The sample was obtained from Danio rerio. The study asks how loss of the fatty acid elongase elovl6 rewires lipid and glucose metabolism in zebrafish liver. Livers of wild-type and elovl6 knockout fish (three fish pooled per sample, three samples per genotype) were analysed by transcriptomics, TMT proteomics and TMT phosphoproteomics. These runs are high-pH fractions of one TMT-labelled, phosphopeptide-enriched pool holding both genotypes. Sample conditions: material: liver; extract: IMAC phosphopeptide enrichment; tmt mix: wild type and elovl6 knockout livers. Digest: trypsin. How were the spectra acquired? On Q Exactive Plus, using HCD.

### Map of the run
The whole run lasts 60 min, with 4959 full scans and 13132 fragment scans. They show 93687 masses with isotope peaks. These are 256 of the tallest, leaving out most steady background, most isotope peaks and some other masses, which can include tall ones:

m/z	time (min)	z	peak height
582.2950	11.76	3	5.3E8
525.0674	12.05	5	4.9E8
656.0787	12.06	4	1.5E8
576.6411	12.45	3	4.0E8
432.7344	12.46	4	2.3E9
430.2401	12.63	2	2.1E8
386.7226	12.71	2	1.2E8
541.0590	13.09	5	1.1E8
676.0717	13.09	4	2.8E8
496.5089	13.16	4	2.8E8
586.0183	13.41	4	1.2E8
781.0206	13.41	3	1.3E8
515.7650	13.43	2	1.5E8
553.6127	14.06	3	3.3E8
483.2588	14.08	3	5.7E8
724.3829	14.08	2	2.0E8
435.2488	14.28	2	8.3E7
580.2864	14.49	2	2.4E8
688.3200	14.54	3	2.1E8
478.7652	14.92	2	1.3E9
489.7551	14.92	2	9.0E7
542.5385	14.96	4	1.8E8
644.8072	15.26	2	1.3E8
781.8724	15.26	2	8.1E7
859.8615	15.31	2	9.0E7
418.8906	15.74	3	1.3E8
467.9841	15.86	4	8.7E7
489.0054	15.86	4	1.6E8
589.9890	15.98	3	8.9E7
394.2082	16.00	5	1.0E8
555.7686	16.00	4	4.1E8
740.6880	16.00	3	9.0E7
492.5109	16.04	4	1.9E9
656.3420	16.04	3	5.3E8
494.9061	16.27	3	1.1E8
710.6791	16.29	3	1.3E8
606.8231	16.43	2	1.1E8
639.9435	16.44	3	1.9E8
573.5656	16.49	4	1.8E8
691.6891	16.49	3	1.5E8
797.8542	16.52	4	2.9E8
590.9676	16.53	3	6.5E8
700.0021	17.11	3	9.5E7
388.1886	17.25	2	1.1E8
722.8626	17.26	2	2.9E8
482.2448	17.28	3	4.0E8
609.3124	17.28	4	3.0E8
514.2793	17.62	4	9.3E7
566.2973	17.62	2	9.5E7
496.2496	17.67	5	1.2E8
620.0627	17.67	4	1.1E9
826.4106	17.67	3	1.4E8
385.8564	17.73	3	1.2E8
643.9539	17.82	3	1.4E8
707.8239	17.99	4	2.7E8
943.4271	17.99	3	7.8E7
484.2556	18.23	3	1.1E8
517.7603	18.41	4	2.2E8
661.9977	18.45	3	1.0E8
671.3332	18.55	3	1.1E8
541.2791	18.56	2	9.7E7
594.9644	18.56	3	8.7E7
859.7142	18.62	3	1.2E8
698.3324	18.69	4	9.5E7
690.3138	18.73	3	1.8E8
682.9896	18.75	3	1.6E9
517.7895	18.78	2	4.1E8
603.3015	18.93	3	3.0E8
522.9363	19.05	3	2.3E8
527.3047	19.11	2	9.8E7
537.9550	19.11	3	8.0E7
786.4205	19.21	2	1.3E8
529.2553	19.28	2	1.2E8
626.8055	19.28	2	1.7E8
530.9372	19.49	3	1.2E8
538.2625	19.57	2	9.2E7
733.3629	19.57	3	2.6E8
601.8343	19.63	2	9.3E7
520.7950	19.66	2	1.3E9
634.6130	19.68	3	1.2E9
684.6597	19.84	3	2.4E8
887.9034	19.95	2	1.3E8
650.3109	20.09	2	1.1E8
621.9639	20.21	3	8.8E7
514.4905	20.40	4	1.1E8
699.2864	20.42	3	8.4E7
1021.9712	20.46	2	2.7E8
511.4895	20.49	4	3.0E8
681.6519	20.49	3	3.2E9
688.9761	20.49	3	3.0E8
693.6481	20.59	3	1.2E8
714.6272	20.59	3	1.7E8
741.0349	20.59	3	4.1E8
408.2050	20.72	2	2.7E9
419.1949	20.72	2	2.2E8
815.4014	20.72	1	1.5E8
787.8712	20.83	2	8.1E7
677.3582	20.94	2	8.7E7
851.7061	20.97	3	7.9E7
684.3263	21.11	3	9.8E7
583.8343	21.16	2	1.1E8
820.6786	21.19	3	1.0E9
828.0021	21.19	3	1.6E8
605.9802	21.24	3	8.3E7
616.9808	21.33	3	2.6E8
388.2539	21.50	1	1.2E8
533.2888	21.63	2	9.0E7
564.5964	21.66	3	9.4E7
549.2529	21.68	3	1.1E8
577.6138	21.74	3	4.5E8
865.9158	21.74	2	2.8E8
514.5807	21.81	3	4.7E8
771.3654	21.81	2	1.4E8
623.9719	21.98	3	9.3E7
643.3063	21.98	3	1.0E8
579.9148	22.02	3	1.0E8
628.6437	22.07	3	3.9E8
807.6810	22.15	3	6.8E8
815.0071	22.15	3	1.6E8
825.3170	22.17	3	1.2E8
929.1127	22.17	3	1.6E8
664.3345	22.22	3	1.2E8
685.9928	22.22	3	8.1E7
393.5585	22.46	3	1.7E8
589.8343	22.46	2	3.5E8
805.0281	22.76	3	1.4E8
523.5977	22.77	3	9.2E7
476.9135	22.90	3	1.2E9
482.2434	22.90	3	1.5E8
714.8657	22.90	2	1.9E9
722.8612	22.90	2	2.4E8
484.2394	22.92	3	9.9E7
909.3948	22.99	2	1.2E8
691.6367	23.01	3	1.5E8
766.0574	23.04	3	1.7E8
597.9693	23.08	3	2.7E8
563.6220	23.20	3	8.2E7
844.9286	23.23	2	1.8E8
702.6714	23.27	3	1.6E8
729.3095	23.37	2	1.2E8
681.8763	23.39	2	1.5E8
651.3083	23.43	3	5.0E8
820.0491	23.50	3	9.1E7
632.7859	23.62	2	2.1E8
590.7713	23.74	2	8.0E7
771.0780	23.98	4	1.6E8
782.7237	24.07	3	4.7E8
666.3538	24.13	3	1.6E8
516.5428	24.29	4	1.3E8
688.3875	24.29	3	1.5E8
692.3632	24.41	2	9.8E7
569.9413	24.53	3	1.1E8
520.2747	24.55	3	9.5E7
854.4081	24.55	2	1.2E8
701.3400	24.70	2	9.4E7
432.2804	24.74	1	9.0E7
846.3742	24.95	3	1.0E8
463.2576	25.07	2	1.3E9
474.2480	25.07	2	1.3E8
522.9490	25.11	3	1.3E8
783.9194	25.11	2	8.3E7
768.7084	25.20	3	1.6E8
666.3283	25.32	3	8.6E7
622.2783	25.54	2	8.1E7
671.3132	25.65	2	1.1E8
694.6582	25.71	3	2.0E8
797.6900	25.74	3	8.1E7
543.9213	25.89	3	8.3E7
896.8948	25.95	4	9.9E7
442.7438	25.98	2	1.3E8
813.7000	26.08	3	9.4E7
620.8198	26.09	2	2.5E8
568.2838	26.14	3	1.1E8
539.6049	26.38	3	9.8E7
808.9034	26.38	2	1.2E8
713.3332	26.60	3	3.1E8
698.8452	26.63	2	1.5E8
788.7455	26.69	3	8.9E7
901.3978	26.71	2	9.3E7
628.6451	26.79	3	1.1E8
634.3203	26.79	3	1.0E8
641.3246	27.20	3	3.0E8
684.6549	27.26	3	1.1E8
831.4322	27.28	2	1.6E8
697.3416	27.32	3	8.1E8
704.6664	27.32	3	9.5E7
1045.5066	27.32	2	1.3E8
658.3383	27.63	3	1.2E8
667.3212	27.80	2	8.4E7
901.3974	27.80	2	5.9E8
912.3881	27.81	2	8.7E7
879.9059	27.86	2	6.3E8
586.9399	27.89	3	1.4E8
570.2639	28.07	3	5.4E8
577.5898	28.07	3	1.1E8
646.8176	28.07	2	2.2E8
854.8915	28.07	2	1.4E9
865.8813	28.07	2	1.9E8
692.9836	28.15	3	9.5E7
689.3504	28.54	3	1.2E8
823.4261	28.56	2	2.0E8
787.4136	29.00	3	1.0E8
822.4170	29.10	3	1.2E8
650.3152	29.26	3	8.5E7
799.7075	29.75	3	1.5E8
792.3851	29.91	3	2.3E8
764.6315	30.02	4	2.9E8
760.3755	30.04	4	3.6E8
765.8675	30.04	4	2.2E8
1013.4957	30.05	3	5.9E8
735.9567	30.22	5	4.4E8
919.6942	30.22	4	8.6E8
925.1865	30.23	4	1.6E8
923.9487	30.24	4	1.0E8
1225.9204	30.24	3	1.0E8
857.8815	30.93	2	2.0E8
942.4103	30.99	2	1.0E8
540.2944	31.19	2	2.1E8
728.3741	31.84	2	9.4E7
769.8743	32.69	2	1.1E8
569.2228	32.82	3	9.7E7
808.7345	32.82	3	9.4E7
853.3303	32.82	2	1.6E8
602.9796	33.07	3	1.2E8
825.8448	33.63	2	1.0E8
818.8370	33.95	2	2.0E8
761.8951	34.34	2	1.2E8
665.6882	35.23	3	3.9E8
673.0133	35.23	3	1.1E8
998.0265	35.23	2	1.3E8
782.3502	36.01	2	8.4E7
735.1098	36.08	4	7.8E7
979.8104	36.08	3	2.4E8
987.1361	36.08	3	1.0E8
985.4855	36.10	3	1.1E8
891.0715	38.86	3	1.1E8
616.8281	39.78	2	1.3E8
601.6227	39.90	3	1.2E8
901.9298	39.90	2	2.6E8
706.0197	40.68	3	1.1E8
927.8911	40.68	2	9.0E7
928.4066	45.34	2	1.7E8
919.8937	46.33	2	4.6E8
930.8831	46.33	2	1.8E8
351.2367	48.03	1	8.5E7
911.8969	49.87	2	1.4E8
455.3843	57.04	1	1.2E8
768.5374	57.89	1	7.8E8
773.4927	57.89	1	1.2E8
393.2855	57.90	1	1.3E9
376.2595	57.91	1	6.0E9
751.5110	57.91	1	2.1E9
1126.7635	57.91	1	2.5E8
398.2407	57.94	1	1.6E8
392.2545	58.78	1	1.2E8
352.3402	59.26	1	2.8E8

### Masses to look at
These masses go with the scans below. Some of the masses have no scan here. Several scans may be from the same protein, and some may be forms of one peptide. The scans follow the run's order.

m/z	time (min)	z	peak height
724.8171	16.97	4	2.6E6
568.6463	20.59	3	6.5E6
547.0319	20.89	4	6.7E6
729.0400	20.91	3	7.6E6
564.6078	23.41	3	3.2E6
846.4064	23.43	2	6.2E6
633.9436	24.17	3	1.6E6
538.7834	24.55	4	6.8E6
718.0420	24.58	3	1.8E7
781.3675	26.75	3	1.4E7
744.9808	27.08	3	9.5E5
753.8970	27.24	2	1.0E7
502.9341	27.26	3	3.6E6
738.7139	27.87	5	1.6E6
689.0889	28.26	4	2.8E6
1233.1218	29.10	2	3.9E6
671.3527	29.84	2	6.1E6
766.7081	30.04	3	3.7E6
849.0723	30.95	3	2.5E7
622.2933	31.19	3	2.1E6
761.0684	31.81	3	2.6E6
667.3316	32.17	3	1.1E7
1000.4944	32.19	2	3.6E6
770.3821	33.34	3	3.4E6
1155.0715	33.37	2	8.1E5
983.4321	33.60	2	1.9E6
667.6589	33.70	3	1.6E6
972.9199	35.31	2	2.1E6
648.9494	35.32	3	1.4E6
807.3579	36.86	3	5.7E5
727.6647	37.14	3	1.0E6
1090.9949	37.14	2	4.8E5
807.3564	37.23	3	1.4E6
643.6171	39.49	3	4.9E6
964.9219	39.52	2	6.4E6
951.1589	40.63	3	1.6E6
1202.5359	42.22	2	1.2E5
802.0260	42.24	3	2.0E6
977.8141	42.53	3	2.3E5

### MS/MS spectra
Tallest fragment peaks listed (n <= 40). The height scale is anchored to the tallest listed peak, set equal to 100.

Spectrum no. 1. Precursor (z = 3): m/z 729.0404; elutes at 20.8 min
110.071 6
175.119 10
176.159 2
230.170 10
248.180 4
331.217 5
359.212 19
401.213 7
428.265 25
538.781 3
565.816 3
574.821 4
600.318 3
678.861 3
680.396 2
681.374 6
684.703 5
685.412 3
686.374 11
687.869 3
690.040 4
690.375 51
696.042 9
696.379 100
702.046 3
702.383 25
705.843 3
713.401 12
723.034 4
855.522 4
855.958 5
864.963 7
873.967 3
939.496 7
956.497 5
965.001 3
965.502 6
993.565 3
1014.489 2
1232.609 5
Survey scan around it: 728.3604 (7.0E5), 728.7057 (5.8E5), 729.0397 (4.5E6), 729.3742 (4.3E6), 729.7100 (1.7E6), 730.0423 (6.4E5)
ID: [TMT6plex]-EPSGLPEHSS[Phospho]PK[TMT6plex]PER
How sure: fairly confident
Alternatives: [TMT6plex]-EPSGLPEHS[Phospho]SPK[TMT6plex]PER [doubtful]
Assigned peaks under the best match:
y1: 175.119
y3: 401.213
y5: 855.522
y5 2+: 428.265
b1: 359.212
b4: 600.318
b5: 713.401
b7: 939.496
b8 2+: 538.781
y8-H3PO4 2+: 574.821
y10-H3PO4 2+: 687.869
y14-H3PO4 2+: 864.963
b10-H3PO4: 1232.609
a1: 331.217
prec-H3PO4 3+: 696.379
prec-H2O 3+: 723.034
H immonium: 110.071
intact tag: 230.170

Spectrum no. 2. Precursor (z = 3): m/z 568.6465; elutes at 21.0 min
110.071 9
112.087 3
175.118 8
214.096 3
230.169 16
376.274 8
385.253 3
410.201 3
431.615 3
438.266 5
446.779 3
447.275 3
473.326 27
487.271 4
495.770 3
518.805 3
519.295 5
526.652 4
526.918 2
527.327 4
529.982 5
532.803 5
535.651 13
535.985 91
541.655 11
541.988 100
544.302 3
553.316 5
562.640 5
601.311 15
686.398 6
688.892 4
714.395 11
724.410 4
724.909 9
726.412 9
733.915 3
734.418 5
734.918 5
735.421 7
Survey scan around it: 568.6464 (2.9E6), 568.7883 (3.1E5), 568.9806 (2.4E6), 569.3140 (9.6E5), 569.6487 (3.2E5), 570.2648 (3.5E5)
ID: [TMT6plex]-EQNIPPRS[Phospho]PK[TMT6plex]
How sure: confident
Assigned peaks:
y1: 376.274
y2: 473.326
y6 2+: 495.770
b2: 487.271
b3: 601.311
b4: 714.395
b7 2+: 532.803
y6-H3PO4 2+: 446.779
a4: 686.398
prec-H3PO4 3+: 535.985
prec-H2O 3+: 562.640
R-NH3 immonium: 112.087
intact tag: 230.169

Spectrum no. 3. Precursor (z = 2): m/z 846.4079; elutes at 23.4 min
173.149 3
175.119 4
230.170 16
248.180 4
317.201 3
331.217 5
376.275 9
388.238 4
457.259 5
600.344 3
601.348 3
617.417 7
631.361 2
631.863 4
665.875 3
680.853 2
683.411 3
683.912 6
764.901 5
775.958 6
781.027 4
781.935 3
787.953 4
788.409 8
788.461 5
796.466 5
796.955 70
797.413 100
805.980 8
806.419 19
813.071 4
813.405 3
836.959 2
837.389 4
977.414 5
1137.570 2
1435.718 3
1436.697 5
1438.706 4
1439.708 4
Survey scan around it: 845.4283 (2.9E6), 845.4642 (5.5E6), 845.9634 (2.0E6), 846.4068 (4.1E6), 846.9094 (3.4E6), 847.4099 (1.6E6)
ID: [TMT6plex]-SAS[Phospho]C[Carbamidomethyl]GSTDQLK[TMT6plex]
How sure: fairly confident
Assigned peaks:
y1: 376.275
y3: 617.417
y8: 1137.570
b1: 317.201
b2: 388.238
b3-H3PO4: 457.259
b8-H3PO4: 977.414
prec-H3PO4 2+: 797.413
intact tag: 230.170

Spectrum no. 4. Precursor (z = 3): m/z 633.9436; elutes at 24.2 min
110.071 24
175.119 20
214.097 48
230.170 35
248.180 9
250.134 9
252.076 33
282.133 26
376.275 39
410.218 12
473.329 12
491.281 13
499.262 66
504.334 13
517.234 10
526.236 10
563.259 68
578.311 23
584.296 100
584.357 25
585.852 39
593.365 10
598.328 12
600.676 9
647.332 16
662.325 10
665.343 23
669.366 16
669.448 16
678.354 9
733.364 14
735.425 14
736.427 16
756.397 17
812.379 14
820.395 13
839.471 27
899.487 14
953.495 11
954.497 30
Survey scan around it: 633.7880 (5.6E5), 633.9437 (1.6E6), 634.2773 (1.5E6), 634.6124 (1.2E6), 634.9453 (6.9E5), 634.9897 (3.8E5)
ID: [TMT6plex]-NFSSM[Oxidation]S[Phospho]TSAVPM[Oxidation]GSR
How sure: tentative
Alternatives: [TMT6plex]-NFSSM[Oxidation]ST[Phospho]SAVPM[Oxidation]GSR [tentative]
Assigned peaks under the best match:
y1: 175.119
y5: 563.259
y5 2+: 282.133
y6: 662.325
y7: 733.364
y8: 820.395
b2: 491.281
b3: 578.311
b4: 665.343
b5: 812.379
y5-CH4SO: 499.262
y5-CH4SO 2+: 250.134
y6-CH4SO: 598.328
y7-CH4SO: 669.366
y8-CH4SO: 756.397
b4-H2O: 647.332
intact tag: 230.170

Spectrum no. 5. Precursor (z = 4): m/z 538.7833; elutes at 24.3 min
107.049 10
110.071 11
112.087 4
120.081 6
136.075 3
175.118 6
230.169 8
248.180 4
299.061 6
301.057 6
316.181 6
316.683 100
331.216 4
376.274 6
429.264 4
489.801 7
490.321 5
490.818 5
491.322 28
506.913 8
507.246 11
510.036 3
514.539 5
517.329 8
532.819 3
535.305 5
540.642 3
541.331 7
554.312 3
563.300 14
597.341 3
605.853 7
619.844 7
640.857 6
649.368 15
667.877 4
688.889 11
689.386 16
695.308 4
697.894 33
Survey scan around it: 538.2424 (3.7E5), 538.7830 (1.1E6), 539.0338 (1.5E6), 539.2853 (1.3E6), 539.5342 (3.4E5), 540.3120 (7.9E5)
ID: [TMT6plex]-TYS[Phospho]PPSETVVRPTRPR
How sure: fairly confident
Assigned peaks:
y1: 175.118
y9 2+: 541.331
y10 2+: 605.853
y11 2+: 649.368
y12 2+: 697.894
b1: 331.216
y9-NH3 2+: 532.819
y10-NH3 2+: 597.341
y11-NH3 2+: 640.857
y12-H2O 2+: 688.889
y12-NH3 2+: 689.386
b3-H3PO4: 563.300
R-NH3 immonium: 112.087
Y immonium: 136.075
intact tag: 230.169

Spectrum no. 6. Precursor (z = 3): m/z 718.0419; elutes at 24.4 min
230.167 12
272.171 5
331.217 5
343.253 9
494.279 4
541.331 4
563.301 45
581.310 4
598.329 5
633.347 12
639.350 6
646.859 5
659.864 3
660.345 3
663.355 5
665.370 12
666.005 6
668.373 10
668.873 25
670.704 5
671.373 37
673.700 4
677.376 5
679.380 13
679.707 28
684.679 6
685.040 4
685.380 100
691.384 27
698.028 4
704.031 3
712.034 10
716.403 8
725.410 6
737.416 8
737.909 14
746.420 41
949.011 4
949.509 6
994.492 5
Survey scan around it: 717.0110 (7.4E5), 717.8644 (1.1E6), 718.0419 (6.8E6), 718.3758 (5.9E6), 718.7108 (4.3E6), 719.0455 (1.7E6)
ID: [TMT6plex]-TYS[Phospho]PPSETVVRPTRPR
How sure: leaning
Alternatives: [TMT6plex]-TYSPPS[Phospho]ETVVRPTRPR [doubtful]
Assigned peaks under the best match:
y2: 272.171
y9 2+: 541.331
y13 2+: 746.420
b1: 331.217
b2: 494.279
y13-H2O 2+: 737.416
y13-NH3 2+: 737.909
b3-H3PO4: 563.301
prec-H3PO4 3+: 685.380
prec-H2O 3+: 712.034
intact tag: 230.167

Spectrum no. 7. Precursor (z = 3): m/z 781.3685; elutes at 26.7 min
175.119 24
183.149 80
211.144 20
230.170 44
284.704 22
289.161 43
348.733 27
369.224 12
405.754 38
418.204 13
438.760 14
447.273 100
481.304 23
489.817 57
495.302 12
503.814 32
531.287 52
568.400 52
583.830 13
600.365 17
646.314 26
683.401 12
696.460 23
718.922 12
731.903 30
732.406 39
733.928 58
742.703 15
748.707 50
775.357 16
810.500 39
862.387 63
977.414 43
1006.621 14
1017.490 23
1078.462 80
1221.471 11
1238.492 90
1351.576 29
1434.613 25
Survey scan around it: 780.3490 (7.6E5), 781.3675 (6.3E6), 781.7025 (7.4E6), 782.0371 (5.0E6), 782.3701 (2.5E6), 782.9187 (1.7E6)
ID: unassigned

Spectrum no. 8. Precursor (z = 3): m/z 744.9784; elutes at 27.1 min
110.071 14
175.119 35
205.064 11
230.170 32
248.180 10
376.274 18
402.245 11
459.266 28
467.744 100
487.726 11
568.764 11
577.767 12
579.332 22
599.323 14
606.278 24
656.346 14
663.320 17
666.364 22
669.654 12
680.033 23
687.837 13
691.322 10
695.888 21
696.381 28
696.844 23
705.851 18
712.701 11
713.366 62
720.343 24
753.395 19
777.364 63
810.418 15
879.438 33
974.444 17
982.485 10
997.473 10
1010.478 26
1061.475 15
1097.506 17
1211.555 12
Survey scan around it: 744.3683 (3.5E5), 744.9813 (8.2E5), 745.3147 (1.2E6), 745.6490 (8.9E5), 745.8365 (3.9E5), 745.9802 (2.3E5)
ID: [TMT6plex]-TFTSSGS[Phospho]MSGGM[Oxidation]GGGM[Oxidation]GGGIR
How sure: leaning
Alternatives: [TMT6plex]-TFTSSGSMS[Phospho]GGM[Oxidation]GGGM[Oxidation]GGGIR [doubtful]
Assigned peaks under the best match:
y1: 175.119
y4: 402.245
y5: 459.266
y7: 663.320
y8: 720.343
y9: 777.364
b3: 579.332
b4: 666.364
b5: 753.395
b6: 810.418
y7-CH4SO: 599.323
y8-CH4SO: 656.346
y9-CH4SO: 713.366
y12-CH4SO: 974.444
y13-CH4SO: 1061.475
b7-H3PO4: 879.438
b8-H3PO4: 1010.478
b9-H3PO4: 1097.506
b11-H3PO4: 1211.555
intact tag: 230.170

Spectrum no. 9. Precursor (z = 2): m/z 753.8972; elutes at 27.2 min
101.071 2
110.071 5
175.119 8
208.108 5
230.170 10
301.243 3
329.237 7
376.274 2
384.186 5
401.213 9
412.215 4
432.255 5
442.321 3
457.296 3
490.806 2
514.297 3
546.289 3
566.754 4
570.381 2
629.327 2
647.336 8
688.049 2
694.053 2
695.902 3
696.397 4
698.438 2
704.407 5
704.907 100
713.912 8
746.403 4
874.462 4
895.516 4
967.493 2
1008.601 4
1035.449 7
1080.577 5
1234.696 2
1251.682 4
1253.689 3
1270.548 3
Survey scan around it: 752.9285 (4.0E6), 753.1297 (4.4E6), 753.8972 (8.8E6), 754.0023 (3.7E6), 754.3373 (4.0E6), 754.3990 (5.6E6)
ID: [TMT6plex]-VIQQQS[Phospho]IPER
How sure: confident
Assigned peaks:
y1: 175.119
y3: 401.213
y4: 514.297
b1: 329.237
b2: 442.321
b3: 570.381
b4: 698.438
y3-NH3: 384.186
y8-H3PO4: 967.493
y9-H3PO4: 1080.577
b6-H3PO4: 895.516
b7-H3PO4: 1008.601
b9-H3PO4: 1234.696
a1: 301.243
prec-H3PO4 2+: 704.907
Q immonium: 101.071
intact tag: 230.170

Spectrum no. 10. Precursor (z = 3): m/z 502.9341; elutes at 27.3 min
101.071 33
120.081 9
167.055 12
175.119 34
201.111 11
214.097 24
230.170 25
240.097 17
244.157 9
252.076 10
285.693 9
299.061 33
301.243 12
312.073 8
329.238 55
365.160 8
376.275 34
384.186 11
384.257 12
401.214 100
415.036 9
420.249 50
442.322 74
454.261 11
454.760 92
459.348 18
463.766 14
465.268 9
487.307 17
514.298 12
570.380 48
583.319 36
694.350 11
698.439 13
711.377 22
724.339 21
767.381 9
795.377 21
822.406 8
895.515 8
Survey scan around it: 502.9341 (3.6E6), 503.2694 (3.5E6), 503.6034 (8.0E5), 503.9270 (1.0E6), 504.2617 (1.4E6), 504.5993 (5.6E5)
Same neutral mass as scan 9, at another charge and at about the same time. Recurring here: that scan's b1, b2, b3, b4, y1, y3 and y4.
ID: [TMT6plex]-VIQQQS[Phospho]IPER
How sure: confident
Assigned peaks:
y1: 175.119
y3: 401.214
y3 2+: 201.111
y4: 514.298
b1: 329.238
b2: 442.322
b3: 570.380
b4: 698.439
y3-NH3: 384.186
y5-H3PO4: 583.319
y6-H3PO4: 711.377
b6-H3PO4: 895.515
a1: 301.243
Q immonium: 101.071
intact tag: 230.170

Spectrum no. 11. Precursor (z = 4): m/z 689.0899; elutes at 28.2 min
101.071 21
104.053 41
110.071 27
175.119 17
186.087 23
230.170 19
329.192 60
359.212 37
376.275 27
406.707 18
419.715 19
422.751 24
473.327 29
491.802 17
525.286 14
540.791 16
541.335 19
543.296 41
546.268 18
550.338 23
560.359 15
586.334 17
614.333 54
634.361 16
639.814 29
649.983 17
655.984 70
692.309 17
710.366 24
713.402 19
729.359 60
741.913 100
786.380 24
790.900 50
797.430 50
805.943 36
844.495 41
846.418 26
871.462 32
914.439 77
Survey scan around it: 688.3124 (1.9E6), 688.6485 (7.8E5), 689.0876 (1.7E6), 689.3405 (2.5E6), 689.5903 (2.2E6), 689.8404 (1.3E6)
ID: [TMT6plex]-EPSADGQMQGSQEVGGLK[TMT6plex]S[Phospho]PGR
How sure: confident
Assigned peaks:
y1: 175.119
y3: 329.192
y8 2+: 540.791
y13 2+: 790.900
b1: 359.212
b3: 543.296
b4: 614.333
b5: 729.359
b6: 786.380
b7: 914.439
y8-H3PO4 2+: 491.802
y9-H3PO4 2+: 541.335
y11-NH3 2+: 710.366
y12-H3PO4 2+: 713.402
y13-H3PO4 2+: 741.913
y14-H3PO4 2+: 805.943
y14-NH3 2+: 846.418
y15-H3PO4 2+: 871.462
b3-H2O: 525.286
a4: 586.334
GQ internal: 186.087
Q immonium: 101.071
M immonium: 104.053
intact tag: 230.170

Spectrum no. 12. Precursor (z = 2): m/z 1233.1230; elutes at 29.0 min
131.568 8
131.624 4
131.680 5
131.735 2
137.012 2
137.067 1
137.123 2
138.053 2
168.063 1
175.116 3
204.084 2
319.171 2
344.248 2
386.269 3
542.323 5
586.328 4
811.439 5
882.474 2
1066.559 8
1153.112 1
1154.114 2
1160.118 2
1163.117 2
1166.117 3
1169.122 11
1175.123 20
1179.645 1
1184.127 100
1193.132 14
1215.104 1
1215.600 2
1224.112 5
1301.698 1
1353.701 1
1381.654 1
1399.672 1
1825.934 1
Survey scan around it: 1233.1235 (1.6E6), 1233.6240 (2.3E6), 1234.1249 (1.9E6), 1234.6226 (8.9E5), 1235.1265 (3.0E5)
ID: [TMT6plex]-RSS[Phospho]TGSLNSSLPSAPQPAVGSR
How sure: tentative
Alternatives: [TMT6plex]-RS[Phospho]STGSLNSSLPSAPQPAVGSR [doubtful]
Assigned peaks under the best match:
y1: 175.116
y3: 319.171
y6: 586.328
y8: 811.439
y9: 882.474
y11: 1066.559
y12: 1179.645
y14: 1353.701
y19: 1825.934
b1: 386.269
b11: 1399.672
b3-H3PO4: 542.323
b11-H3PO4: 1301.698
b11-H2O: 1381.654
prec-H3PO4 2+: 1184.127
prec-H2O 2+: 1224.112

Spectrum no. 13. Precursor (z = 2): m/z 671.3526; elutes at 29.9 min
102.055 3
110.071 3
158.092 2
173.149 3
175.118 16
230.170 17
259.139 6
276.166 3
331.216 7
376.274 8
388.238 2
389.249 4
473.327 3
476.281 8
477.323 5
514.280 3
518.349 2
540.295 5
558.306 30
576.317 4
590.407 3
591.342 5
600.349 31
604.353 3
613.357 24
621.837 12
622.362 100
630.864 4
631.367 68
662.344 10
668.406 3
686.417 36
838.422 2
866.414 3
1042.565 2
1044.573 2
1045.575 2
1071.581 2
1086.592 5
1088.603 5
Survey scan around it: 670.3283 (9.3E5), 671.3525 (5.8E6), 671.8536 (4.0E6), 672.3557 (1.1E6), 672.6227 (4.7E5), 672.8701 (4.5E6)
ID: [TMT6plex]-TGTS[Phospho]PISLTR
How sure: fairly confident
Assigned peaks:
y1: 175.118
y2: 276.166
y3: 389.249
y4: 476.281
y6: 686.417
b1: 331.216
b2: 388.238
b6: 866.414
y1-NH3: 158.092
y2-NH3: 259.139
y6-H2O: 668.406
b4-H3PO4: 558.306
a6: 838.422
prec-H3PO4 2+: 622.362
prec-H2O 2+: 662.344
intact tag: 230.170

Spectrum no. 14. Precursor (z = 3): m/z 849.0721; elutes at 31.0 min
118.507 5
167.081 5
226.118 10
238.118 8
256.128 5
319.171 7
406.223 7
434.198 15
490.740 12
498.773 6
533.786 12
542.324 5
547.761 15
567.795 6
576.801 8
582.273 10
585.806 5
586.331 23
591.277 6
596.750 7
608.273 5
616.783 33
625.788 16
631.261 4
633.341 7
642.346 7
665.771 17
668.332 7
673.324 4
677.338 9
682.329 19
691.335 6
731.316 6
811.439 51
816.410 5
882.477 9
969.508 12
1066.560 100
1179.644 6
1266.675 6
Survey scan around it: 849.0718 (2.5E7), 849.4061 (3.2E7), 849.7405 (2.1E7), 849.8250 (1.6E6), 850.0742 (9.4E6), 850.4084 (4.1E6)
ID: [TMT6plex]-RSS[Phospho]TGS[Phospho]LNSSLPSAPQPAVGSR
How sure: tentative
Alternatives: [TMT6plex]-RS[Phospho]STGS[Phospho]LNSSLPSAPQPAVGSR [doubtful]; [TMT6plex]-RSST[Phospho]GS[Phospho]LNSSLPSAPQPAVGSR [doubtful]; [TMT6plex]-RSS[Phospho]T[Phospho]GSLNSSLPSAPQPAVGSR [doubtful]
Assigned peaks under the best match:
y3: 319.171
y6: 586.331
y8: 811.439
y8 2+: 406.223
y9: 882.477
y10: 969.508
y11: 1066.560
y11 2+: 533.786
y12: 1179.644
y13: 1266.675
b8 2+: 596.750
b3-H3PO4: 542.324
b6-H3PO4 2+: 434.198
b7-H3PO4 2+: 490.740
b8-H3PO4 2+: 547.761
b9-H3PO4 2+: 591.277
b9-H2O 2+: 631.261
b11-H3PO4 2+: 691.335
b11-H2O 2+: 731.316
prec-H3PO4 3+: 816.410
PQ internal: 226.118
PSA-H2O internal: 238.118
PSA internal: 256.128

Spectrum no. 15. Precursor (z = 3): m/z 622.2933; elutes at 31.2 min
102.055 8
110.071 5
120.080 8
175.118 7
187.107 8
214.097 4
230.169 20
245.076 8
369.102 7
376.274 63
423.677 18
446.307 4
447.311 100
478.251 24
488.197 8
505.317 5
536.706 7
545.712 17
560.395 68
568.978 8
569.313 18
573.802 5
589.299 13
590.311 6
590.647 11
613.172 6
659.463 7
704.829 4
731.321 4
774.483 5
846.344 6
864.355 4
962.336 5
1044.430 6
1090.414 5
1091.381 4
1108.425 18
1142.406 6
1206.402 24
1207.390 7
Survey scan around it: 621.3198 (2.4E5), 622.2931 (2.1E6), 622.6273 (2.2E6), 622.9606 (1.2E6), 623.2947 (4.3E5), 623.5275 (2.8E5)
ID: [TMT6plex]-TM[Oxidation]S[Phospho]SDDEDVLAK[TMT6plex]
How sure: tentative
Alternatives: [TMT6plex]-TM[Oxidation]SS[Phospho]DDEDVLAK[TMT6plex] [tentative]
Assigned peaks under the best match:
y1: 376.274
y2: 447.311
y3: 560.395
y4: 659.463
y5: 774.483
b2: 478.251
b6: 962.336
b7: 1091.381
b8: 1206.402
b6-H3PO4: 864.355
b8-H3PO4: 1108.425
b8-CH4SO: 1142.406
DE internal: 245.076
E immonium: 102.055
intact tag: 230.169

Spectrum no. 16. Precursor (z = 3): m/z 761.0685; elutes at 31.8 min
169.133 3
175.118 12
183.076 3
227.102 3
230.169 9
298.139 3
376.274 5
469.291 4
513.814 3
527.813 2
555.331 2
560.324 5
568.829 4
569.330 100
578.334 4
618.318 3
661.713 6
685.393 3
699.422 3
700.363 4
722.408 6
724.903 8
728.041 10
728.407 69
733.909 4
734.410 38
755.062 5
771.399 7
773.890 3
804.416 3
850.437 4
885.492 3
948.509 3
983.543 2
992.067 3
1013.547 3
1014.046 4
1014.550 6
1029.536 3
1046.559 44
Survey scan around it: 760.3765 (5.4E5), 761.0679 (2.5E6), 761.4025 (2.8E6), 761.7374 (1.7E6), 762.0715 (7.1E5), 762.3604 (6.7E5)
ID: [Acetyl]-SAPVSGRK[TMT6plex]T[Phospho]PVDYGVQIR
How sure: leaning
Alternatives: [Acetyl]-SAPVS[Phospho]GRK[TMT6plex]TPVDYGVQIR [doubtful]
Assigned peaks under the best match:
y1: 175.118
y7: 850.437
y9: 1046.559
b3: 298.139
b8 2+: 527.813
b9 2+: 618.318
b12 2+: 773.890
y9-NH3: 1029.536
y16-H3PO4 2+: 992.067
b2-H2O: 183.076
b9-H3PO4 2+: 569.330
b12-H3PO4 2+: 724.903
b16-H3PO4 2+: 948.509
prec-H3PO4 3+: 728.407
prec-H2O 3+: 755.062
intact tag: 230.169

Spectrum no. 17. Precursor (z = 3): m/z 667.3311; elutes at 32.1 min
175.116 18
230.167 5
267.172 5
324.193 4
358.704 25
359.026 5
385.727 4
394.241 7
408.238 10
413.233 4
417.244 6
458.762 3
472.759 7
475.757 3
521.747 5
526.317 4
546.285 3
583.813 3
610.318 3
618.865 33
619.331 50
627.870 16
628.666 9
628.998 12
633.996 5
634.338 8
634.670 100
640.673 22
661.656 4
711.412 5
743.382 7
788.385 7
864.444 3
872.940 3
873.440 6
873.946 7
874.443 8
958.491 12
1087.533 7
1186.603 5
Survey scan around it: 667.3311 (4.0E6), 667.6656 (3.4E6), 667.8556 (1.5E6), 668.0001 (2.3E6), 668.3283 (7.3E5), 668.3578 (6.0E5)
ID: [TMT6plex]-FRNS[Phospho]VEGLNQEIER
How sure: confident
Assigned peaks:
y1: 175.116
y3: 417.244
y4: 546.285
y6: 788.385
y8: 958.491
y9: 1087.533
y10: 1186.603
b2 2+: 267.172
b3 2+: 324.193
b6 2+: 521.747
b4-H3PO4 2+: 358.704
b5-H3PO4 2+: 408.238
b6-H3PO4 2+: 472.759
b11-H3PO4 2+: 743.382
b13-H3PO4 2+: 864.444
prec-H3PO4 3+: 634.670
prec-NH3 3+: 661.656
intact tag: 230.167

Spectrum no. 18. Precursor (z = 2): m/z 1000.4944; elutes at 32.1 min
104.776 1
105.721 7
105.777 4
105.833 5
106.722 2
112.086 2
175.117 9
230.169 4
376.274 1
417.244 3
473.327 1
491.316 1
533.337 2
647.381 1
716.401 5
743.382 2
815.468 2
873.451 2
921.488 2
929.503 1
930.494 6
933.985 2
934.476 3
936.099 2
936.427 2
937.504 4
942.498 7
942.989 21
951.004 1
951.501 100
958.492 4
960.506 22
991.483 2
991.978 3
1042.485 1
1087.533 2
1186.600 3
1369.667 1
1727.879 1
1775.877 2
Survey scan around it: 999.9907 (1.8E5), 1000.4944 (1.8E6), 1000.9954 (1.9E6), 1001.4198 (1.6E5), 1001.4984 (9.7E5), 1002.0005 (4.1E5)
The same neutral mass as scan 17, at another charge and at about the same time. Recurring here: scan 17's y1, y3, y8, y9 and y10.
ID: [TMT6plex]-FRNS[Phospho]VEGLNQEIER
How sure: confident
Assigned peaks:
y1: 175.117
y3: 417.244
y8: 958.492
y9: 1087.533
y10: 1186.600
b2: 533.337
b3: 647.381
b6: 1042.485
y12-H3PO4: 1369.667
b4-H3PO4: 716.401
b5-H3PO4: 815.468
b11-H3PO4 2+: 743.382
b13-H3PO4: 1727.879
prec-H3PO4 2+: 951.501
prec-H2O 2+: 991.483
prec-NH3 2+: 991.978
R-NH3 immonium: 112.086
intact tag: 230.169

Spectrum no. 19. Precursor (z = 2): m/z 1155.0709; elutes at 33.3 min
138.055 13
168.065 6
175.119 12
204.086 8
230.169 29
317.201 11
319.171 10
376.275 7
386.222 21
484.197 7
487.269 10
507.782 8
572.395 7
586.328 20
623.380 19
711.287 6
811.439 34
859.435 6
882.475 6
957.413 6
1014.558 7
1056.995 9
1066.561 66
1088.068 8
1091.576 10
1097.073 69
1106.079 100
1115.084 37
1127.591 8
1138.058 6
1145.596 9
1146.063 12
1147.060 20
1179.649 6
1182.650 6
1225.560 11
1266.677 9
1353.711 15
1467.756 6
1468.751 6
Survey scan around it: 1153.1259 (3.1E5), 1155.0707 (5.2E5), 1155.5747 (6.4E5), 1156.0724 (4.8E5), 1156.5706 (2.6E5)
ID: [TMT6plex]-SS[Phospho]TGSLNSSLPSAPQPAVGSR
How sure: fairly confident
Assigned peaks:
y1: 175.119
y3: 319.171
y6: 586.328
y8: 811.439
y9: 882.475
y11: 1066.561
y12: 1179.649
y13: 1266.677
y14: 1353.711
y15: 1467.756
b1: 317.201
b2: 484.197
b2-H3PO4: 386.222
b3-H3PO4: 487.269
b5-H2O: 711.287
b10-H3PO4: 1145.596
b10-H2O: 1225.560
prec-H3PO4 2+: 1106.079
prec-H2O 2+: 1146.063
intact tag: 230.169
y15 13C: 1468.751

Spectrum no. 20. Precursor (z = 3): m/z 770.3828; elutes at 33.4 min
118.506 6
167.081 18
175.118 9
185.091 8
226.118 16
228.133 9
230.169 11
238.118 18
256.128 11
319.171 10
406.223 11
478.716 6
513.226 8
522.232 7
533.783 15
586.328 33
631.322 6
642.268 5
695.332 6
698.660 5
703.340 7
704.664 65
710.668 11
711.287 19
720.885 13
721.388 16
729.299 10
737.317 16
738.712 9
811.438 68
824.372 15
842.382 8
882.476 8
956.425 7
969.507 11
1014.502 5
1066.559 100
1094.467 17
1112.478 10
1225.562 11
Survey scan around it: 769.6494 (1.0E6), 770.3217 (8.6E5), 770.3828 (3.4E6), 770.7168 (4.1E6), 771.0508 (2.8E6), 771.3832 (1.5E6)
Same neutral mass as scan 19, at another charge and at about the same time. The peaks in common include scan 19's y1, y3, y6, y8, y9 and y11.
ID: [TMT6plex]-SS[Phospho]TGSLNSSLPSAPQPAVGSR
How sure: leaning
Alternatives: [TMT6plex]-SST[Phospho]GSLNSSLPSAPQPAVGSR [doubtful]; [TMT6plex]-S[Phospho]STGSLNSSLPSAPQPAVGSR [doubtful]
Assigned peaks under the best match:
y1: 175.118
y3: 319.171
y6: 586.328
y8: 811.438
y8 2+: 406.223
y9: 882.476
y10: 969.507
y11: 1066.559
y11 2+: 533.783
b4: 642.268
b5: 729.299
b6: 842.382
b7: 956.425
b5-H3PO4: 631.322
b5-H2O: 711.287
b6-H2O: 824.372
b9-H2O: 1112.478
b10-H2O: 1225.562
PS-H2O internal: 167.081
PS internal: 185.091
PQ internal: 226.118
LN internal: 228.133
PSA-H2O internal: 238.118
PSA internal: 256.128
intact tag: 230.169

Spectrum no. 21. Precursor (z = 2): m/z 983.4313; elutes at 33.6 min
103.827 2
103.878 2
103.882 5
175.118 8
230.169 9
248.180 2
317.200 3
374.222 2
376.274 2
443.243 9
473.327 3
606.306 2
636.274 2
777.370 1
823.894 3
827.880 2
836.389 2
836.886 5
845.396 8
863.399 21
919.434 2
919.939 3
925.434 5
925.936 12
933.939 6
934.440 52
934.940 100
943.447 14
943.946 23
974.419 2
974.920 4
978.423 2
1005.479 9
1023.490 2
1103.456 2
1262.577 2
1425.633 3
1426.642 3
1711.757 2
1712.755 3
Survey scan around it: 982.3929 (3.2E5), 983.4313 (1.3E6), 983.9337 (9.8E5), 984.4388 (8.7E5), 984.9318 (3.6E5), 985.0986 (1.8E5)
ID: [TMT6plex]-SGS[Phospho]YGNLDGGIGMGSER
How sure: confident
Assigned peaks:
y1: 175.118
y6: 636.274
y9: 863.399
y10: 978.423
y13: 1262.577
y14: 1425.633
b1: 317.200
b2: 374.222
b8: 1103.456
y9-H2O: 845.396
b3-H3PO4: 443.243
b4-H3PO4: 606.306
b6-H3PO4: 777.370
b8-H3PO4: 1005.479
prec-H3PO4 2+: 934.440
prec-H2O 2+: 974.419
prec-NH3 2+: 974.920
intact tag: 230.169
prec-H3PO4 2+ 13C: 934.940
y14 13C: 1426.642

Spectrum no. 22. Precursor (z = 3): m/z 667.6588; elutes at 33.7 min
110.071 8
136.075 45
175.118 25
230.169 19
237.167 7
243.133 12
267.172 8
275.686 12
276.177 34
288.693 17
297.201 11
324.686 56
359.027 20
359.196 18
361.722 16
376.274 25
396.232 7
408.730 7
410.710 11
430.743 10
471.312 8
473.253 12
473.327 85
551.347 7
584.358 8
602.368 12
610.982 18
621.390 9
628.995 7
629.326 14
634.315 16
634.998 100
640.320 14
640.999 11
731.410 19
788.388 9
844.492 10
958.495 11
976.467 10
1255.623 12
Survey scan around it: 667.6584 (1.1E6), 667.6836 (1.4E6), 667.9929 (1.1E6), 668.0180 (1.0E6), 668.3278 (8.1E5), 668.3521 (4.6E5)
Compared with scan 17, this peptide measures about 0.98 Da heavier. Recurring here: scan 17's b2 2+, y1, y6 and y8. Shifted by that mass, divided by the ion's charge: scan 17's b3 2+ to 324.686.
ID: [TMT6plex]-FRN[Deamidated]S[Phospho]VEGLNQEIER
How sure: tentative
Assigned peaks:
y1: 175.118
y6: 788.388
y8: 958.495
b2 2+: 267.172
b3 2+: 324.686
y11-H3PO4: 1255.623
b4-H3PO4 2+: 359.196
b5-H3PO4 2+: 408.730
b6-H3PO4 2+: 473.253
prec-H3PO4 3+: 634.998
intact tag: 230.169

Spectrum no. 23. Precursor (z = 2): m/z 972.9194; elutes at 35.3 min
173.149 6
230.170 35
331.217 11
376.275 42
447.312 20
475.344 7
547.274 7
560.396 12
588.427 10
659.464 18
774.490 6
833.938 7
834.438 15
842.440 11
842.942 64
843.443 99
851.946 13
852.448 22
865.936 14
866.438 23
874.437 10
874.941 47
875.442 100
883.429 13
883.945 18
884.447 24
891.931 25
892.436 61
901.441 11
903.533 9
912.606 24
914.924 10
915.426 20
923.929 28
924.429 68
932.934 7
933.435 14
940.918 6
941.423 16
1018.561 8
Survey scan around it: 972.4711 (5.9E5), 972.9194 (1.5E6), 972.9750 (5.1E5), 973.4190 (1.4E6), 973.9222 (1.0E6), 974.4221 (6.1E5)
ID: [TMT6plex]-TM[Oxidation]S[Phospho]S[Phospho]DDEDVLAK[TMT6plex]
How sure: confident
Assigned peaks:
y1: 376.275
y2: 447.312
y3: 560.396
y4: 659.464
y5: 774.490
y6: 903.533
y7: 1018.561
b1: 331.217
b3-H3PO4: 547.274
prec-H3PO4 2+: 923.929
prec-CH4SO 2+: 940.918
intact tag: 230.170

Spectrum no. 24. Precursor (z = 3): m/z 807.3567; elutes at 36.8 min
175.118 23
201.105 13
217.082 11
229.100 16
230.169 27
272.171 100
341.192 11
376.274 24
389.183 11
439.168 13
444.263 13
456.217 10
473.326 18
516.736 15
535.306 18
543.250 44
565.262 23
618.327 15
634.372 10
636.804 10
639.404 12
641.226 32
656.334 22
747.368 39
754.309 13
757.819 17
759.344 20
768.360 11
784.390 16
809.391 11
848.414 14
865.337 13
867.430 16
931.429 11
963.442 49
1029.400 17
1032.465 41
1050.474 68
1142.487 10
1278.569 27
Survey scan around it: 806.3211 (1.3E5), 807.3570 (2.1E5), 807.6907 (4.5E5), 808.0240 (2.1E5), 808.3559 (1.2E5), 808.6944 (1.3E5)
ID: [TMT6plex]-VDSSETDSPMLM[Oxidation]QISDS[Phospho]PR
How sure: confident
Assigned peaks:
y1: 175.118
y2: 272.171
y3: 439.168
y5: 641.226
y6: 754.309
y8: 1029.400
y9: 1142.487
b2: 444.263
b4: 618.327
b5: 747.368
b6: 848.414
b7: 963.442
b8: 1050.474
b10: 1278.569
y3-H3PO4: 341.192
y4-H3PO4: 456.217
y5-H3PO4: 543.250
y6-H3PO4: 656.334
y7-H3PO4: 784.390
y7-NH3: 865.337
y8-H3PO4: 931.429
y11-H3PO4 2+: 636.804
b8-H2O: 1032.465
PM-CO internal: 201.105
SE internal: 217.082
PM internal: 229.100
LM[Oxidation]Q internal: 389.183
intact tag: 230.169

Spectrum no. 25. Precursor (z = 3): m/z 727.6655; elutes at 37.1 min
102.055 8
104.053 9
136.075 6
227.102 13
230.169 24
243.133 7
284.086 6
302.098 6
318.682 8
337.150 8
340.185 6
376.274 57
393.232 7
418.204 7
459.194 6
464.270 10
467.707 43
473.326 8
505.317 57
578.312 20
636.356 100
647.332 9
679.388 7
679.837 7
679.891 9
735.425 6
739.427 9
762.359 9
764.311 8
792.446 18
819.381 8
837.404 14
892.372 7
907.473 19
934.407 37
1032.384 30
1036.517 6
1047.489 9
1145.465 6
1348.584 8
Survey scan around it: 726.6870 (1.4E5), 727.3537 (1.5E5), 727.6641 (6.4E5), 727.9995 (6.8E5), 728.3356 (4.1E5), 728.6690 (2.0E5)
ID: [TMT6plex]-YANS[Phospho]N[Deamidated]GDLEDGVMEK[TMT6plex]
How sure: fairly confident
Assigned peaks:
y1: 376.274
y2: 505.317
y3: 636.356
y3 2+: 318.682
y4: 735.425
y5: 792.446
y6: 907.473
y7: 1036.517
b1: 393.232
b2: 464.270
b3: 578.312
b7: 1032.384
b8: 1145.465
b4-H3PO4: 647.332
b5-H3PO4: 762.359
b6-H3PO4: 819.381
b7-H3PO4: 934.407
b8-H3PO4: 1047.489
b11-H3PO4: 1348.584
LE internal: 243.133
EDG-H2O internal: 284.086
EDG internal: 302.098
E immonium: 102.055
M immonium: 104.053
Y immonium: 136.075
intact tag: 230.169

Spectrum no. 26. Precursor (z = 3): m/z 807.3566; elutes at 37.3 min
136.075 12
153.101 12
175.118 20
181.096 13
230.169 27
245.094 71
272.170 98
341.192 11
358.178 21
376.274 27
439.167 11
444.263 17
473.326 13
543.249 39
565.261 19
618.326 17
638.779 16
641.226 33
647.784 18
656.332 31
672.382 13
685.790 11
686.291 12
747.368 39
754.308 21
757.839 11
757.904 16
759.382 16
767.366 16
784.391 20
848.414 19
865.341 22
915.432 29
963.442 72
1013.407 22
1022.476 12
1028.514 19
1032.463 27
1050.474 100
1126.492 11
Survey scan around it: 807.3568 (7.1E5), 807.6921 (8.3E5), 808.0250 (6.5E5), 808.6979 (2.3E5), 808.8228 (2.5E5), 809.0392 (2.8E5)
Same precursor as scan 24. A modification may sit on another residue here, which would move the fragments between the two sites. The peaks in common include that scan's b6, b7, b8, y1, y2, y3, y5 and y6.
ID: [TMT6plex]-VDSSETDSPM[Oxidation]LMQISDS[Phospho]PR
How sure: confident
Assigned peaks:
y1: 175.118
y2: 272.170
y3: 439.167
y5: 641.226
y6: 754.308
y8: 1013.407
y9: 1126.492
y11 2+: 685.790
b2: 444.263
b4: 618.326
b5: 747.368
b6: 848.414
b7: 963.442
b8: 1050.474
y3-H3PO4: 341.192
y5-H3PO4: 543.249
y6-H3PO4: 656.332
y7-H3PO4: 784.391
y7-NH3: 865.341
y8-H3PO4: 915.432
y9-H3PO4: 1028.514
b8-H2O: 1032.463
a8: 1022.476
PM[Oxidation] internal: 245.094
PM[Oxidation]L internal: 358.178
intact tag: 230.169
y11 2+ 13C: 686.291

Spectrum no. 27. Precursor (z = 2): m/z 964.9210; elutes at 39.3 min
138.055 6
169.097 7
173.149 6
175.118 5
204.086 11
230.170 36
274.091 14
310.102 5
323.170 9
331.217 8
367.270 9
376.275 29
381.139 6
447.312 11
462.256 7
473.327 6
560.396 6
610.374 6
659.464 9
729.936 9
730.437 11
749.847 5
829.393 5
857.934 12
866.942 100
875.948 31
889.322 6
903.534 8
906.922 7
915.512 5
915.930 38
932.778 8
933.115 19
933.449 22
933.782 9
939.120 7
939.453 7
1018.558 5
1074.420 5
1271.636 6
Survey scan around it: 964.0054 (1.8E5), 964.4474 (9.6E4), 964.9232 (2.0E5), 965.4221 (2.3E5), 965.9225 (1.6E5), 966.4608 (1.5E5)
Compared with scan 23, the neutral mass is about 16.00 Da lighter. Shared peaks include scan 23's b1, y1, y2, y3, y4, y6 and y7.
ID: [TMT6plex]-TMS[Phospho]S[Phospho]DDEDVLAK[TMT6plex]
How sure: confident
Assigned peaks:
y1: 376.275
y2: 447.312
y3: 560.396
y4: 659.464
y6: 903.534
y7: 1018.558
b1: 331.217
b2: 462.256
prec-H3PO4 2+: 915.930
intact tag: 230.170

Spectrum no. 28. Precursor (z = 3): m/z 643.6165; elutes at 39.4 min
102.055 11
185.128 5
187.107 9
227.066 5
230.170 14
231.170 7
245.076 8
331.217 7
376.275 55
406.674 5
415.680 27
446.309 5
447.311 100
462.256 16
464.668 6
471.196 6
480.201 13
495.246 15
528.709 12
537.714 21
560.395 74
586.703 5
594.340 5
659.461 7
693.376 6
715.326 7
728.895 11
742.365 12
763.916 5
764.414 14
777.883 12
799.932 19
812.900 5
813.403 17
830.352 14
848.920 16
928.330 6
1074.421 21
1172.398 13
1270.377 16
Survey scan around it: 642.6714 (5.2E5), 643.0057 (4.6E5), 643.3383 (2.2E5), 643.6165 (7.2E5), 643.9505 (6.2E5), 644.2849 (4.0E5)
The same neutral mass as scan 27, at another charge and at about the same time. Recurring here: scan 27's b1, b2, y1, y2, y3 and y4.
ID: [TMT6plex]-TMS[Phospho]S[Phospho]DDEDVLAK[TMT6plex]
How sure: confident
Assigned peaks:
y1: 376.275
y2: 447.311
y3: 560.395
y4: 659.461
b1: 331.217
b2: 462.256
b8: 1270.377
b6-H3PO4: 928.330
b8-H3PO4: 1172.398
LA internal: 185.128
DE-H2O internal: 227.066
DE internal: 245.076
E immonium: 102.055
intact tag: 230.170

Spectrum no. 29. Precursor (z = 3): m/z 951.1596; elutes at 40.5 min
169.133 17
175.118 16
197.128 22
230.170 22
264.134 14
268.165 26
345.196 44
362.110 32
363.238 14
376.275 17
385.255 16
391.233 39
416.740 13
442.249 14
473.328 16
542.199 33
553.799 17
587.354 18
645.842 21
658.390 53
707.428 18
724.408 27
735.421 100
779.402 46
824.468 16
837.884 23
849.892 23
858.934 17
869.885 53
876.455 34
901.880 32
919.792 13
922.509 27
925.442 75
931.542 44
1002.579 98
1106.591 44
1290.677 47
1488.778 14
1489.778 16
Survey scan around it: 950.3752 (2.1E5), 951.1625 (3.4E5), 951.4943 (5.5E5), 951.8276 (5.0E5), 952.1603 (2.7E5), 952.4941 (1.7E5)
ID: [TMT6plex]-DPPPVPVAPPS[Phospho]PTPSPSPTPNQPLR
How sure: fairly confident
Assigned peaks:
y1: 175.118
y3: 385.255
y6: 724.408
y8: 922.509
y10: 1106.591
y10 2+: 553.799
y12: 1290.677
y12 2+: 645.842
y14: 1488.778
y17 2+: 925.442
b1: 345.196
b2: 442.249
b5: 735.421
b7: 931.542
b8: 1002.579
y15-H3PO4 2+: 779.402
y17-H3PO4 2+: 876.455
a5: 707.428
PV-CO internal: 169.133
PV internal: 197.128
PVA internal: 268.165
PPS[Phospho] internal: 362.110
PPPV internal: 391.233
PPPVPV internal: 587.354
intact tag: 230.170
y14 13C: 1489.778

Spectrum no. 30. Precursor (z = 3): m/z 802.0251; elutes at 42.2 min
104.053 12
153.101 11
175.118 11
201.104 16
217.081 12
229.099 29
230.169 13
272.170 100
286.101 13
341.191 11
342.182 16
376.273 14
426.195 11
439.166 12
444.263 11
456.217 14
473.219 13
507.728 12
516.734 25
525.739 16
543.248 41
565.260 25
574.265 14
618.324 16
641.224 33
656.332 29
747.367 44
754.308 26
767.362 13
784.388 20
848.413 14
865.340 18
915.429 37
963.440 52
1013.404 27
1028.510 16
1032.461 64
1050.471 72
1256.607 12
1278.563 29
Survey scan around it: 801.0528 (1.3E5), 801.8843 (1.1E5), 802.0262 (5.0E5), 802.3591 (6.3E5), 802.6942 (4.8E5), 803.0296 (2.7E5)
Against scan 26, the neutral mass is about 15.99 Da lighter. The peaks in common include that scan's b7, b8, y1, y2, y3, y5, y6 and y8.
ID: [TMT6plex]-VDSSETDSPMLMQISDS[Phospho]PR
How sure: confident
Assigned peaks:
y1: 175.118
y2: 272.170
y3: 439.166
y5: 641.224
y6: 754.308
y8: 1013.404
b2: 444.263
b4: 618.324
b5: 747.367
b6: 848.413
b7: 963.440
b8: 1050.471
b10: 1278.563
y3-H3PO4: 341.191
y4-H3PO4: 456.217
y5-H3PO4: 543.248
y6-H3PO4: 656.332
y7-H3PO4: 784.388
y7-NH3: 865.340
y8-H3PO4: 915.429
y9-H3PO4: 1028.510
y11-H3PO4: 1256.607
b8-H2O: 1032.461
PM-CO internal: 201.104
SE internal: 217.081
PM internal: 229.099
PML internal: 342.182
PMLM internal: 473.219
M immonium: 104.053
intact tag: 230.169

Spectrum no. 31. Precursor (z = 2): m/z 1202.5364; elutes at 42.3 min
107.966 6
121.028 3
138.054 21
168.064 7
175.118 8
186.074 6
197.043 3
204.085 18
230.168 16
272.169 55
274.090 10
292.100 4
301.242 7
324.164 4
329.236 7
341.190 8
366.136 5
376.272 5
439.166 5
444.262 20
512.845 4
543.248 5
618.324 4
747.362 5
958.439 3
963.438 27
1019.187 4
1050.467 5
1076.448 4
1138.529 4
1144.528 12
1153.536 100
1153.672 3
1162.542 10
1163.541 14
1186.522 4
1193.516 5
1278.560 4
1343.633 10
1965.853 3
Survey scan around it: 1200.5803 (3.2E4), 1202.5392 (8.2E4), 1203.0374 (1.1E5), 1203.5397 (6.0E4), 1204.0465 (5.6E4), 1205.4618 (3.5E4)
Same neutral mass as scan 30, in a different charge state and at about the same time. Shared peaks include scan 30's b4, b5, b7, b8, b10, y1, y2 and y3.
ID: [TMT6plex]-VDSSETDSPMLMQISDS[Phospho]PR
How sure: confident
Assigned peaks:
y1: 175.118
y2: 272.169
y3: 439.166
b1: 329.236
b2: 444.262
b4: 618.324
b5: 747.362
b7: 963.438
b8: 1050.467
b10: 1278.560
y3-H3PO4: 341.190
y5-H3PO4: 543.248
y12-H3PO4: 1343.633
a1: 301.242
prec-H3PO4 2+: 1153.536
prec-H2O 2+: 1193.516
intact tag: 230.168

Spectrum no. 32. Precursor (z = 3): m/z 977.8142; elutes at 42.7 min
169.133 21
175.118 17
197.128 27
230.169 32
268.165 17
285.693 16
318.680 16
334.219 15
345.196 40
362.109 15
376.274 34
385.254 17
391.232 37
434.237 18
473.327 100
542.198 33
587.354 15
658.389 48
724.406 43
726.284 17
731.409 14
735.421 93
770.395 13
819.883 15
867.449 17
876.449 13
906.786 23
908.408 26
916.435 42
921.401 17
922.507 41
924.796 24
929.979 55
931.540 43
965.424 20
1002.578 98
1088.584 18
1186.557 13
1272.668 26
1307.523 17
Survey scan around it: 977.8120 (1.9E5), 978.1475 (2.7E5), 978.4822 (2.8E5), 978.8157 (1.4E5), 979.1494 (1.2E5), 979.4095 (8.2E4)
ID: [TMT6plex]-DPPPVPVAPPS[Phospho]PTPSPS[Phospho]PTPNQPLR
How sure: tentative
Alternatives: [TMT6plex]-DPPPVPVAPPSPT[Phospho]PSPS[Phospho]PTPNQPLR [doubtful]; [TMT6plex]-DPPPVPVAPPSPTPS[Phospho]PS[Phospho]PTPNQPLR [doubtful]
Assigned peaks under the best match:
y1: 175.118
y3: 385.254
y6: 724.406
y8: 922.507
y10: 1186.557
y17 2+: 965.424
b1: 345.196
b5: 735.421
b7: 931.540
b8: 1002.578
y10-H3PO4: 1088.584
y12-H3PO4: 1272.668
y17-H3PO4 2+: 916.435
PV-CO internal: 169.133
PV internal: 197.128
PVA internal: 268.165
PPS[Phospho] internal: 362.109
PPPV internal: 391.232
PPPVPV internal: 587.354
intact tag: 230.169

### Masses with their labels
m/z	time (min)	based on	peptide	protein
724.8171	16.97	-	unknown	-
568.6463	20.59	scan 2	[TMT6plex]-EQNIPPRS[Phospho]PK[TMT6plex]	larp4ab
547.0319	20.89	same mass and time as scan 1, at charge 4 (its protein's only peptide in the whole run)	[TMT6plex]-EPSGLPEHSS[Phospho]PK[TMT6plex]PER (site uncertain)	ranbp2 (rests on one peptide)
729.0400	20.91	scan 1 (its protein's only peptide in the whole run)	[TMT6plex]-EPSGLPEHSS[Phospho]PK[TMT6plex]PER (site uncertain)	ranbp2 (rests on one peptide)
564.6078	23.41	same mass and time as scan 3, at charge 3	[TMT6plex]-SAS[Phospho]C[Carbamidomethyl]GSTDQLK[TMT6plex]	fam117bb
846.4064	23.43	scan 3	[TMT6plex]-SAS[Phospho]C[Carbamidomethyl]GSTDQLK[TMT6plex]	fam117bb
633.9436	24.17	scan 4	[TMT6plex]-NFSSM[Oxidation]S[Phospho]TSAVPM[Oxidation]GSR (site uncertain)	krt5 (or a close relative)
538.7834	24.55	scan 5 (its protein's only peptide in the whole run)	[TMT6plex]-TYS[Phospho]PPSETVVRPTRPR	casp9 (rests on one peptide)
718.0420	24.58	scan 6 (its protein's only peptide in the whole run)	[TMT6plex]-TYS[Phospho]PPSETVVRPTRPR (site uncertain)	casp9 (rests on one peptide)
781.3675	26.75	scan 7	unknown	-
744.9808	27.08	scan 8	[TMT6plex]-TFTSSGS[Phospho]MSGGM[Oxidation]GGGM[Oxidation]GGGIR (site uncertain)	krt5 (or a close relative)
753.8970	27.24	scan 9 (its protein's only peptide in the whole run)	[TMT6plex]-VIQQQS[Phospho]IPER	nr3c1 (rests on one peptide)
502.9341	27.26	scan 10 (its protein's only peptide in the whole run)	[TMT6plex]-VIQQQS[Phospho]IPER	nr3c1 (rests on one peptide)
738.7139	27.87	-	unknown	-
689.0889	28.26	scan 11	[TMT6plex]-EPSADGQMQGSQEVGGLK[TMT6plex]S[Phospho]PGR	ints10
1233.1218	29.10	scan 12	[TMT6plex]-RSS[Phospho]TGSLNSSLPSAPQPAVGSR (site uncertain)	babam1
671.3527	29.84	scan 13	[TMT6plex]-TGTS[Phospho]PISLTR	larp4ab
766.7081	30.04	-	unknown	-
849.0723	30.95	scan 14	[TMT6plex]-RSS[Phospho]TGS[Phospho]LNSSLPSAPQPAVGSR (site uncertain)	babam1
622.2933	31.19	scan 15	[TMT6plex]-TM[Oxidation]S[Phospho]SDDEDVLAK[TMT6plex] (site uncertain)	ints10
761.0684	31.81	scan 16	[Acetyl]-SAPVSGRK[TMT6plex]T[Phospho]PVDYGVQIR (site uncertain)	cgna
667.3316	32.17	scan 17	[TMT6plex]-FRNS[Phospho]VEGLNQEIER	fam117bb
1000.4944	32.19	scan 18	[TMT6plex]-FRNS[Phospho]VEGLNQEIER	fam117bb
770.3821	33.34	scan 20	[TMT6plex]-SS[Phospho]TGSLNSSLPSAPQPAVGSR (site uncertain)	babam1
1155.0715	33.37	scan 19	[TMT6plex]-SS[Phospho]TGSLNSSLPSAPQPAVGSR	babam1
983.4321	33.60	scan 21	[TMT6plex]-SGS[Phospho]YGNLDGGIGMGSER	cgna
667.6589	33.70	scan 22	[TMT6plex]-FRN[Deamidated]S[Phospho]VEGLNQEIER (uncertain)	fam117bb, if the peptide is right
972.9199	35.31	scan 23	[TMT6plex]-TM[Oxidation]S[Phospho]S[Phospho]DDEDVLAK[TMT6plex]	ints10
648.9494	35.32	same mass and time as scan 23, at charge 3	[TMT6plex]-TM[Oxidation]S[Phospho]S[Phospho]DDEDVLAK[TMT6plex]	ints10
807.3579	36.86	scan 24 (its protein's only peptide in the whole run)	[TMT6plex]-VDSSETDSPMLM[Oxidation]QISDS[Phospho]PR	znf318 (rests on one peptide)
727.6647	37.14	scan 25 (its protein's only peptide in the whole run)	[TMT6plex]-YANS[Phospho]N[Deamidated]GDLEDGVMEK[TMT6plex]	slc39a14 (rests on one peptide)
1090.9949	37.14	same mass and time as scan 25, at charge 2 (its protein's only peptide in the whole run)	[TMT6plex]-YANS[Phospho]N[Deamidated]GDLEDGVMEK[TMT6plex]	slc39a14 (rests on one peptide)
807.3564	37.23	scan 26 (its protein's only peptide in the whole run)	[TMT6plex]-VDSSETDSPM[Oxidation]LMQISDS[Phospho]PR	znf318 (rests on one peptide)
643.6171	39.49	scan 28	[TMT6plex]-TMS[Phospho]S[Phospho]DDEDVLAK[TMT6plex]	ints10
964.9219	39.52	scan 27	[TMT6plex]-TMS[Phospho]S[Phospho]DDEDVLAK[TMT6plex]	ints10
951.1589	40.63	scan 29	[TMT6plex]-DPPPVPVAPPS[Phospho]PTPSPSPTPNQPLR	larp4ab
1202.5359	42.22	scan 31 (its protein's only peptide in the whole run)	[TMT6plex]-VDSSETDSPMLMQISDS[Phospho]PR	znf318 (rests on one peptide)
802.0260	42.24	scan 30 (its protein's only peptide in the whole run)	[TMT6plex]-VDSSETDSPMLMQISDS[Phospho]PR	znf318 (rests on one peptide)
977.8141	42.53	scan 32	[TMT6plex]-DPPPVPVAPPS[Phospho]PTPSPS[Phospho]PTPNQPLR (site uncertain)	larp4ab

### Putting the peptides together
- Scans 2, 13, 29 and 32: 3 peptides of La-related protein 4 isoform X1 (larp4ab, A0A8M9PRY7). These scans cover residues 373-382, 657-681 and 755-764 of its 764 residues.
- Scans 3, 17 and 18: 2 peptides of Protein FAM117B isoform X1 (fam117bb, A0AB32TZJ0). These scans cover residues 286-296 and 407-420 of its 631 residues. Scan 22 may belong here too.
- Scans 4 and 8: 2 peptides of Keratin 5 (krt5, F1QV31). These scans cover residues 7-27 and 29-43 of its 566 residues.
- Scans 11, 15, 23, 27 and 28: 2 peptides of Integrator complex subunit 10 (ints10, A0A8M9PZ30). These scans cover residues 213-234 and 378-389 of its 738 residues.
- Scans 12, 14, 19 and 20: 2 peptides of BRISC and BRCA1-A complex member 1 (babam1, Q6AXK4). These scans cover residues 33-54 of its 370 residues.
- Scans 16 and 21: 2 peptides of Cingulin (cgna, A0A8M3AI24). These scans cover residues 2-19 and 141-157 of its 1191 residues.